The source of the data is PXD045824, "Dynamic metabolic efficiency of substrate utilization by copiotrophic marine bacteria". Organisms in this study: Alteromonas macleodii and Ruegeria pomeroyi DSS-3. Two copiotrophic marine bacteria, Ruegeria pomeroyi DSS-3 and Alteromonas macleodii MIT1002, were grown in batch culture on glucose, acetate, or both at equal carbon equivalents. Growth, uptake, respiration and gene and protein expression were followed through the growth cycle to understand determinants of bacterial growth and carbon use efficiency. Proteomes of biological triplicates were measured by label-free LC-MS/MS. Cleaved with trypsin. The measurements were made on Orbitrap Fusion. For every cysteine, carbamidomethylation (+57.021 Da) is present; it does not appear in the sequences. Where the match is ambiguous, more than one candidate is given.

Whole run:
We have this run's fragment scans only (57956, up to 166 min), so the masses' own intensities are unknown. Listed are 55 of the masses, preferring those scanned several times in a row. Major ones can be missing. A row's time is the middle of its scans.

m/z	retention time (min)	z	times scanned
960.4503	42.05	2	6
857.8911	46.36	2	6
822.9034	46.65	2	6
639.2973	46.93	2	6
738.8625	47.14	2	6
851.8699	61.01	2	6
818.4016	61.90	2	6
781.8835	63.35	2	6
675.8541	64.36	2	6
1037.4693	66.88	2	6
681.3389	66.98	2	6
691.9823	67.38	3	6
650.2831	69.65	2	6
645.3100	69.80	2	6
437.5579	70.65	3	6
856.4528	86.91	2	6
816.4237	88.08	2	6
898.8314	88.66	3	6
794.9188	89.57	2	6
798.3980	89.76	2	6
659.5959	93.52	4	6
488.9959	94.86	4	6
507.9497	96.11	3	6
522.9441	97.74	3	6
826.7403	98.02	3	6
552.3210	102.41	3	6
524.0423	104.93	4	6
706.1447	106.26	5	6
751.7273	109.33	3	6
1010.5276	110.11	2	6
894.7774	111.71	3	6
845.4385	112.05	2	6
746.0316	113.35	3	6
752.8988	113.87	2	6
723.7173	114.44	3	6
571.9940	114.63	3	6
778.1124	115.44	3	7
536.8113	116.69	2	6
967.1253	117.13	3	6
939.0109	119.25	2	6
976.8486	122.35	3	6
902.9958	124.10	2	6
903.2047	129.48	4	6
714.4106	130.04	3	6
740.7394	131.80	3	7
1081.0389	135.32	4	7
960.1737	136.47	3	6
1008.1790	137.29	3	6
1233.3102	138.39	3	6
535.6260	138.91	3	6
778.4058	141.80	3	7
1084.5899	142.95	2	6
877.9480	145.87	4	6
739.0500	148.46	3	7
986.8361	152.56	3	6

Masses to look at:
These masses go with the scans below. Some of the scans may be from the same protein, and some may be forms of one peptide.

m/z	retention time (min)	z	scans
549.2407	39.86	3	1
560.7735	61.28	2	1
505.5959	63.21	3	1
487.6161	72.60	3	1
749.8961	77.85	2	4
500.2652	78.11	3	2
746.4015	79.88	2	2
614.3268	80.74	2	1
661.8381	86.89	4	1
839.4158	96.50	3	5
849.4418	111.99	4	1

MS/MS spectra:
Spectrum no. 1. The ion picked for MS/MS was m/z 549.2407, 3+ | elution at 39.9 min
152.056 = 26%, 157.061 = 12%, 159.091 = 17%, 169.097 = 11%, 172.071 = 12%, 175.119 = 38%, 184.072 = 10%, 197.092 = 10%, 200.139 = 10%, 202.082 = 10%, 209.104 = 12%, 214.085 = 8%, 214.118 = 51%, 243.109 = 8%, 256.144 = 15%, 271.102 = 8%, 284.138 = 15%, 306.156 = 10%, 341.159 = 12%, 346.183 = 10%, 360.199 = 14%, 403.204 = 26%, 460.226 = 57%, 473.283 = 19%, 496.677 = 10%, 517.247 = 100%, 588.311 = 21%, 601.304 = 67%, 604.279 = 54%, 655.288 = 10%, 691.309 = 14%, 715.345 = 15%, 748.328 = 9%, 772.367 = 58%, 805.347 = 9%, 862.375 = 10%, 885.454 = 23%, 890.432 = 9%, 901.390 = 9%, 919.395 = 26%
Likeliest peptide: AGNSGGPWGGGGSSGGGGNR (99%)
From: Protein HflK (SPO1329, Q5LTT3)
Fragment assignments: 159.091 Imm-W, 172.071 int GN, 175.119 y(1), 184.072 int NS-H2O, 202.082 int NS, 243.109 b(3), 256.144 int PW-CO, 284.138 int PW, 341.159 int GPW, 346.183 y(3), 403.204 y(4), 460.226 y(5), 517.247 y(6), 604.279 y(7), 691.309 y(8), 748.328 y(9), 805.347 y(10), 862.375 y(11), 901.390 y(12)-H2O, 919.395 y(12)
Probable second peptide in the scan: VNIGNPGSGQR, 2+, precursor 549.79. Ions: 214.118 b(2), 360.199 y(3), 601.304 y(6), 715.345 y(7), 772.367 y(8), 885.454 y(9)

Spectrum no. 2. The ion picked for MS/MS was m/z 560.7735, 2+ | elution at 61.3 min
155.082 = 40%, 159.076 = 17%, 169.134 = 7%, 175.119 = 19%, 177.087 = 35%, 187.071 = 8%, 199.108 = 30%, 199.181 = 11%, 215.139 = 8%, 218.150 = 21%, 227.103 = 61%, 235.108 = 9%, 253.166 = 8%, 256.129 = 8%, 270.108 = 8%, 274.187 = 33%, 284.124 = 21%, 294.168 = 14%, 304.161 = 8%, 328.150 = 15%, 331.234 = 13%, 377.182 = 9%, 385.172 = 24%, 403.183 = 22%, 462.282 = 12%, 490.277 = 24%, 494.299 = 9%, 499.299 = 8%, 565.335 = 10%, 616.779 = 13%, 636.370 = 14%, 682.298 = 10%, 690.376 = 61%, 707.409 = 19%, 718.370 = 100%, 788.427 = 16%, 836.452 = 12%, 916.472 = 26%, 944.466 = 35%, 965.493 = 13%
Likeliest peptide: LRGYPMPETG (90%)
From: Hydrolase, NUDIX family (SPO2759, Q5LPU0)
Fragment assignments: 159.076 y(2)-H2O, 177.087 y(2), 253.166 b(2)-NH3, 294.168 b(5)²⁺, 328.150 int PET, 385.172 y(4)-H2O, 403.183 y(4), 462.282 a(4), 490.277 b(4), 690.376 a(6), 718.370 b(6), 916.472 a(8), 944.466 b(8)

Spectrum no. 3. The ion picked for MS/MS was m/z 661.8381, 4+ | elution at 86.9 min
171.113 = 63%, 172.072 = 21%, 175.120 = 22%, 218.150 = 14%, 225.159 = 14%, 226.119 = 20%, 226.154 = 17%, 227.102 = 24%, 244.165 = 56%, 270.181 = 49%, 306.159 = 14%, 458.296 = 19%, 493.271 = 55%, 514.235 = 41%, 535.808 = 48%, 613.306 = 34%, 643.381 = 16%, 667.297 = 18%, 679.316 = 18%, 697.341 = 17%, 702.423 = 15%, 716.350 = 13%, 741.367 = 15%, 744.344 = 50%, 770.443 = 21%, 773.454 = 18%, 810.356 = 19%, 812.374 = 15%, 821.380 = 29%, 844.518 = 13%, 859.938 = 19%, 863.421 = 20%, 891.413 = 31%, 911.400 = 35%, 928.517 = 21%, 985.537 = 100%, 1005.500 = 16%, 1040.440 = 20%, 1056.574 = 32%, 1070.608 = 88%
Likeliest peptide: GNNGGQRPPEGDGPQIPEIDELVKK (60%)
From: Protein HflK (SPO1329, Q5LTT3), if the peptide is right
Fragment assignments: 172.072 b(2), 535.808 y(9)²⁺, 667.297 b(14)²⁺, 844.518 y(7), 1070.608 y(9)

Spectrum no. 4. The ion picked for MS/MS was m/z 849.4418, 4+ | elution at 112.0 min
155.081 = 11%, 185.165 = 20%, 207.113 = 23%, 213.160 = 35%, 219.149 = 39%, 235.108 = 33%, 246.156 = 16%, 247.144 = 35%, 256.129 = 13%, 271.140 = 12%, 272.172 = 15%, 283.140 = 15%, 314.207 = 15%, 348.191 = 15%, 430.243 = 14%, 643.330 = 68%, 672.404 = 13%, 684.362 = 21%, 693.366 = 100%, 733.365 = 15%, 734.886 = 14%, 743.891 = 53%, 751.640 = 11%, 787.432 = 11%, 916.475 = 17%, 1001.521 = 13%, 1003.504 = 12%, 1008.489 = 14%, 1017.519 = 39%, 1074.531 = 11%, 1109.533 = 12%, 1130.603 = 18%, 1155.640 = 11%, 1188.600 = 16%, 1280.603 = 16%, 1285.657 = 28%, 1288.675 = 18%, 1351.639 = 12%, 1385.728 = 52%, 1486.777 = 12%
Likeliest peptide: FVFPGGAVDAEDARVPLASPLPPVCADRLTEK (60%)
From: Hydrolase, NUDIX family (SPO2759, Q5LPU0), if the peptide is right
Fragment assignments: 219.149 a(2), 247.144 b(2), 256.129 int ASP, 283.140 int PGGA, 643.330 y(11)²⁺, 1074.531 y(9)-NH3, 1188.600 y(10), 1285.657 y(11)

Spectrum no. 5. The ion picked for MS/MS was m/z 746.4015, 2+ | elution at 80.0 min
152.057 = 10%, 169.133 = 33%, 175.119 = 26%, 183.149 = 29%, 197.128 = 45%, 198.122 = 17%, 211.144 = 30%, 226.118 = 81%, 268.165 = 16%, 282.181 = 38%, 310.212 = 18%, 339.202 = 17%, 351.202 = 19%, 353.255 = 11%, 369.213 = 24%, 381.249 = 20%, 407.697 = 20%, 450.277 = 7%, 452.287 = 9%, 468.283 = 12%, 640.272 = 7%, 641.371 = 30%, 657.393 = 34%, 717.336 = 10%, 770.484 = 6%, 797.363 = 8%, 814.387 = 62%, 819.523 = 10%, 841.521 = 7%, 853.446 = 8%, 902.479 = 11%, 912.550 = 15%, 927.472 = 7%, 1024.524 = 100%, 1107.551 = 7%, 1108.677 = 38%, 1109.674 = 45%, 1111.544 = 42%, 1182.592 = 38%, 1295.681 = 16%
Likeliest peptide: VPLASPLPPVCADR (99%)
From: Hydrolase, NUDIX family (SPO2759, Q5LPU0)
Fragment assignments: 169.133 a(2), 175.119 y(1), 183.149 int PL-CO, 197.128 b(2), 211.144 int PL, 282.181 int PLA, 310.212 b(3), 353.255 a(4), 369.213 int PLAS, 381.249 b(4), 407.697 y(7)²⁺, 468.283 b(5), 640.272 int PPVCAD, 717.336 y(6), 797.363 y(7)-NH3, 814.387 y(7), 927.472 y(8), 1024.524 y(9), 1182.592 y(11), 1295.681 y(12)

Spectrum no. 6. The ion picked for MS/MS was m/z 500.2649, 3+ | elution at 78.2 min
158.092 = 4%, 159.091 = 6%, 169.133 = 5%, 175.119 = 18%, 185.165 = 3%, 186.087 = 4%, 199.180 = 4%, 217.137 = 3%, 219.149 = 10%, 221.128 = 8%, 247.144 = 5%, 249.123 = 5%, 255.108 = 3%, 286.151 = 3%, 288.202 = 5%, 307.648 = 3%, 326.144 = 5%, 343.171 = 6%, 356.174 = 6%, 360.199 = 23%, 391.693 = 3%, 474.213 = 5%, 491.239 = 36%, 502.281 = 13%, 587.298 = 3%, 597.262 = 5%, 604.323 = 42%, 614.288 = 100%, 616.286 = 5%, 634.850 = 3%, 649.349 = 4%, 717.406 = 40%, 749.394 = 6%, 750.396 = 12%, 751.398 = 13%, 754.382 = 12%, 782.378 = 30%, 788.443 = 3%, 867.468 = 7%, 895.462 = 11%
Likeliest peptide: DRLDNPAILMGQR (99%)
From: Hydrolase, NUDIX family (SPO2759, Q5LPU0)
Fragment assignments: 158.092 y(1)-NH3, 175.119 y(1), 186.087 int GQ, 255.108 b(2)-NH3, 286.151 y(2)-NH3, 307.648 b(5)²⁺, 343.171 y(3)-NH3, 356.174 b(6)²⁺, 360.199 y(3), 391.693 b(7)²⁺, 474.213 y(4)-NH3, 491.239 y(4), 587.298 y(5)-NH3, 597.262 b(5)-NH3, 604.323 y(5), 614.288 b(5), 717.406 y(6), 754.382 a(7), 782.378 b(7), 788.443 y(7), 867.468 a(8), 895.462 b(8)

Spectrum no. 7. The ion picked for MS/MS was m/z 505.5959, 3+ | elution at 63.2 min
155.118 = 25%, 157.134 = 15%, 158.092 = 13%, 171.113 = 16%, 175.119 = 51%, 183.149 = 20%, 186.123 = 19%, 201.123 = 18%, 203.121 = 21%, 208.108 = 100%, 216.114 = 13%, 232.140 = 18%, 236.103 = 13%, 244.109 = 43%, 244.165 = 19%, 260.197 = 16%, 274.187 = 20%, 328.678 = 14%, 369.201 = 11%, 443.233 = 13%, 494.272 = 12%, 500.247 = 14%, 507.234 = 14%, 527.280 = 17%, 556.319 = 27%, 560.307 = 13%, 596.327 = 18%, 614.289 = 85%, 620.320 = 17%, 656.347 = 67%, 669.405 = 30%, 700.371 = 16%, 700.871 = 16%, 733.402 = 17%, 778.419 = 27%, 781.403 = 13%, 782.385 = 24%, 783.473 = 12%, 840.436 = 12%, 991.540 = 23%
Compared with scan 6, the neutral mass is about 15.99 Da heavier. Shared peaks include that scan's b(5), b(7) and y(1). Moved by the same mass: scan 6's y(4) to 507.234, y(5) to 620.320, y(6) to 733.402.
Likeliest peptide: DRLDNPAILM[Oxidation]GQR (99%)
From: Hydrolase, NUDIX family (SPO2759, Q5LPU0)
Fragment assignments: 158.092 y(1)-NH3, 175.119 y(1), 443.233 y(4)-CH4SO, 500.247 b(4), 507.234 y(4), 556.319 y(5)-CH4SO, 614.289 b(5), 620.320 y(5), 669.405 y(6)-CH4SO, 700.371 y(12)²⁺, 700.871 y(12)²⁺ M+1, 733.402 y(6), 782.385 b(7)

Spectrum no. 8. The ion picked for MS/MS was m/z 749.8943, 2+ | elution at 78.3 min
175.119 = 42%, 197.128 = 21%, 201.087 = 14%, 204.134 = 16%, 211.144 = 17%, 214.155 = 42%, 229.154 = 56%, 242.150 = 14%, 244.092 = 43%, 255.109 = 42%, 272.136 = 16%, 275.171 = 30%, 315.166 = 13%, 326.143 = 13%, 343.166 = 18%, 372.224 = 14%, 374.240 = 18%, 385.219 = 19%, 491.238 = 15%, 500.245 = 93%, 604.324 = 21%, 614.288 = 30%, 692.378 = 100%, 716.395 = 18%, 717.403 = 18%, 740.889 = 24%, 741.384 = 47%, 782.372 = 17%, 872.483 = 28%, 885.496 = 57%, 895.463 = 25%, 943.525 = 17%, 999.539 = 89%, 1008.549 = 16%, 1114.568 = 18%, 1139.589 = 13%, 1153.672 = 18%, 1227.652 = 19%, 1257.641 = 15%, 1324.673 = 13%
The same neutral mass as scan 6, in a different charge state and at about the same time. Recurring here: scan 6's b(5), b(7), b(8), y(1), y(4), y(5) and y(6).
Likeliest peptide: DRLDNPAILMGQR (99%)
From: Hydrolase, NUDIX family (SPO2759, Q5LPU0)
Fragment assignments: 175.119 y(1), 255.109 b(2)-NH3, 272.136 b(2), 385.219 b(3), 491.238 y(4), 500.245 b(4), 604.324 y(5), 614.288 b(5), 692.378 y(12)²⁺, 717.403 y(6), 740.889 precursor-H2O²⁺, 741.384 precursor-NH3²⁺, 782.372 b(7), 885.496 y(8), 895.463 b(8), 999.539 y(9), 1008.549 b(9), 1114.568 y(10), 1139.589 b(10), 1227.652 y(11), 1324.673 b(12)
Probable second peptide in the scan: QIAENAGVDGAVVAGK, 2+, precursor 749.90. Ions: 204.134 y(2), 242.150 b(2), 275.171 y(3), 374.240 y(4), 716.395 y(8), 872.483 y(10), 943.525 y(11), 1257.641 y(14)

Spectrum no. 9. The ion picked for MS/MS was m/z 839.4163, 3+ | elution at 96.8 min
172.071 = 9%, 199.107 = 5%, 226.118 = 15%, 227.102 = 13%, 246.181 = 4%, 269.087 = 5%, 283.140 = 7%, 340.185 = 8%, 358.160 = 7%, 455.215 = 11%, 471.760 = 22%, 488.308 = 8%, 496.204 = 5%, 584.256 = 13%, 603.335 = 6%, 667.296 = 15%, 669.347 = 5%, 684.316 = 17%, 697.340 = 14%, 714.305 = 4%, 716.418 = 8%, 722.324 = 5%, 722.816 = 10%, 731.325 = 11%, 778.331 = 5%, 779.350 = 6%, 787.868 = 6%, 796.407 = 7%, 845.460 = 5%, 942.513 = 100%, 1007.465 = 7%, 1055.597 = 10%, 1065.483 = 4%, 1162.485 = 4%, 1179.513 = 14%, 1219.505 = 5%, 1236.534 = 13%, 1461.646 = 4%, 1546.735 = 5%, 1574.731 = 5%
Likeliest peptide: GNNGGQRPPEGDGPQIPEIDELVK (99%)
From: Protein HflK (SPO1329, Q5LTT3)
Fragment assignments: 172.071 b(2), 199.107 int PE-CO, 226.118 int PQ, 227.102 int PE, 246.181 y(2), 269.087 b(3)-NH3, 283.140 int GPQ, 340.185 int IPE, 358.160 int EID, 455.215 int PEID, 471.760 y(8)²⁺, 488.308 y(4), 496.204 int PPEGD, 584.256 int PEIDE, 603.335 y(5), 667.296 b(14)²⁺, 684.316 b(7), 697.340 int PEIDEL, 716.418 y(6), 722.324 b(15)-H2O²⁺, 722.816 b(15)-NH3²⁺, 731.325 b(15)²⁺, 779.350 b(16)-NH3²⁺, 787.868 b(16)²⁺, 845.460 y(7), 942.513 y(8), 1007.465 b(10), 1055.597 y(9), 1162.485 b(12)-NH3, 1179.513 b(12), 1219.505 b(13)-NH3, 1236.534 b(13), 1461.646 b(15), 1546.735 a(16), 1574.731 b(16)

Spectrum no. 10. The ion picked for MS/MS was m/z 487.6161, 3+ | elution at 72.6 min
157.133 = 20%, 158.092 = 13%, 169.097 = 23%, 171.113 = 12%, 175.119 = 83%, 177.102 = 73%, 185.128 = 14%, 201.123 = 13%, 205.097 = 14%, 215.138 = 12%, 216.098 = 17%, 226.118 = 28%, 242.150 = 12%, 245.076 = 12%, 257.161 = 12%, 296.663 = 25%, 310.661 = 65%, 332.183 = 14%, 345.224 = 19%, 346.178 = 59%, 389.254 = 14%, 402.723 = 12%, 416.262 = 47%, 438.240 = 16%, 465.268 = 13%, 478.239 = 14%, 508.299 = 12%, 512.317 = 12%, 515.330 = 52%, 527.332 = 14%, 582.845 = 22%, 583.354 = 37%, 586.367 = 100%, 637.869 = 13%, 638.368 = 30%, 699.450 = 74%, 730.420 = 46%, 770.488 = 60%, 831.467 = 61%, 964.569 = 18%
Likeliest peptide: APQSLGHALAVAAVR (99%)
From: Hydrolase, NUDIX family (SPO2759, Q5LPU0)
Fragment assignments: 157.133 int AL-CO, 158.092 y(1)-NH3, 169.097 b(2), 171.113 int LG, 175.119 y(1), 185.128 int AL, 201.123 int SL, 216.098 int QS, 226.118 int PQ, 242.150 int AVA, 257.161 y(2)-NH3, 345.224 y(3), 346.178 b(7)²⁺, 416.262 y(4), 438.240 b(9)²⁺, 515.330 y(5), 582.845 y(12)²⁺, 586.367 y(6), 637.869 y(13)-H2O²⁺, 638.368 y(13)-NH3²⁺, 699.450 y(7), 770.488 y(8), 964.569 y(10)

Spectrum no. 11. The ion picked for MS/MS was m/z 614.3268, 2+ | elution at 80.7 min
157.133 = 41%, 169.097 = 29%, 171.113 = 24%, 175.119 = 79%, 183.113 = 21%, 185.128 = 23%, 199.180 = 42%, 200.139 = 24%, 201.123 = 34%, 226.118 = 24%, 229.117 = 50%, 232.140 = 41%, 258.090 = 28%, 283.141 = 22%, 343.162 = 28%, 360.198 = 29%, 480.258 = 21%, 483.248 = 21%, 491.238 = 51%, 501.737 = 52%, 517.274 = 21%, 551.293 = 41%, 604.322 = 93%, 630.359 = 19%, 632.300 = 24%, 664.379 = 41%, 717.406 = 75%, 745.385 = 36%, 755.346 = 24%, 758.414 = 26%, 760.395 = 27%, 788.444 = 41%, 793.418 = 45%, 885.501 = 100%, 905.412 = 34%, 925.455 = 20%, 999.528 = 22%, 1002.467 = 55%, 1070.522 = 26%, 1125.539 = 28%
Relative to scan 6, the neutral mass is about 271.13 Da lighter. The peaks in common include that scan's y(1), y(3), y(4), y(5), y(6) and y(7). Shifted by that mass: scan 6's b(5) to 343.162 (b(3) here).
Likeliest peptide: LDNPAILMGQR (99%)
From: Hydrolase, NUDIX family (SPO2759, Q5LPU0)
Fragment assignments: 157.133 int AI-CO, 169.097 int PA, 175.119 y(1), 185.128 int AI, 201.123 a(2), 229.117 b(2), 283.141 int NPA, 343.162 b(3), 360.198 y(3), 491.238 y(4), 604.322 y(5), 717.406 y(6), 788.444 y(7), 885.501 y(8), 999.528 y(9)
Probable second peptide in the scan: IIPCLDVADGR, 2+, precursor 614.82. Ions: 232.140 y(2), 517.274 y(5), 632.300 y(6), 745.385 y(7), 905.412 y(8), 1002.467 y(9)

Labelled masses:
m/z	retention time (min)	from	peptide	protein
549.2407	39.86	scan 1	AGNSGGPWGGGGSSGGGGNR	Protein HflK (Q5LTT3)
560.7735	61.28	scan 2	LRGYPMPETG	Hydrolase, NUDIX family (Q5LPU0)
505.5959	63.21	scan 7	DRLDNPAILM[Oxidation]GQR	Hydrolase, NUDIX family (Q5LPU0)
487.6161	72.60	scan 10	APQSLGHALAVAAVR	Hydrolase, NUDIX family (Q5LPU0)
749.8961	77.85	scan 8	DRLDNPAILMGQR	Hydrolase, NUDIX family (Q5LPU0)
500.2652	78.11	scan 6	DRLDNPAILMGQR	Hydrolase, NUDIX family (Q5LPU0)
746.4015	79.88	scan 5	VPLASPLPPVCADR	Hydrolase, NUDIX family (Q5LPU0)
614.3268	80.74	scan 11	LDNPAILMGQR	Hydrolase, NUDIX family (Q5LPU0)
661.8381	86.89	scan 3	GNNGGQRPPEGDGPQIPEIDELVKK (uncertain)	Protein HflK (Q5LTT3), if the peptide is right
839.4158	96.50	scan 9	GNNGGQRPPEGDGPQIPEIDELVK	Protein HflK (Q5LTT3)
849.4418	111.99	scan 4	FVFPGGAVDAEDARVPLASPLPPVCADRLTEK (uncertain)	Hydrolase, NUDIX family (Q5LPU0), if the peptide is right

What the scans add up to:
- Scans 1 and 9: 2 peptides of Protein HflK (SPO1329, Q5LTT3). These scans cover residues 2-45 of its 383 residues. Scan 3 may belong here too.
- Scans 2, 5, 6, 7, 8, 10 and 11: 5 peptides of Hydrolase, NUDIX family (SPO2759, Q5LPU0). These scans cover residues 21-33, 58-71, 76-90 and 226-235 of its 235 residues. Scan 4 may belong here too.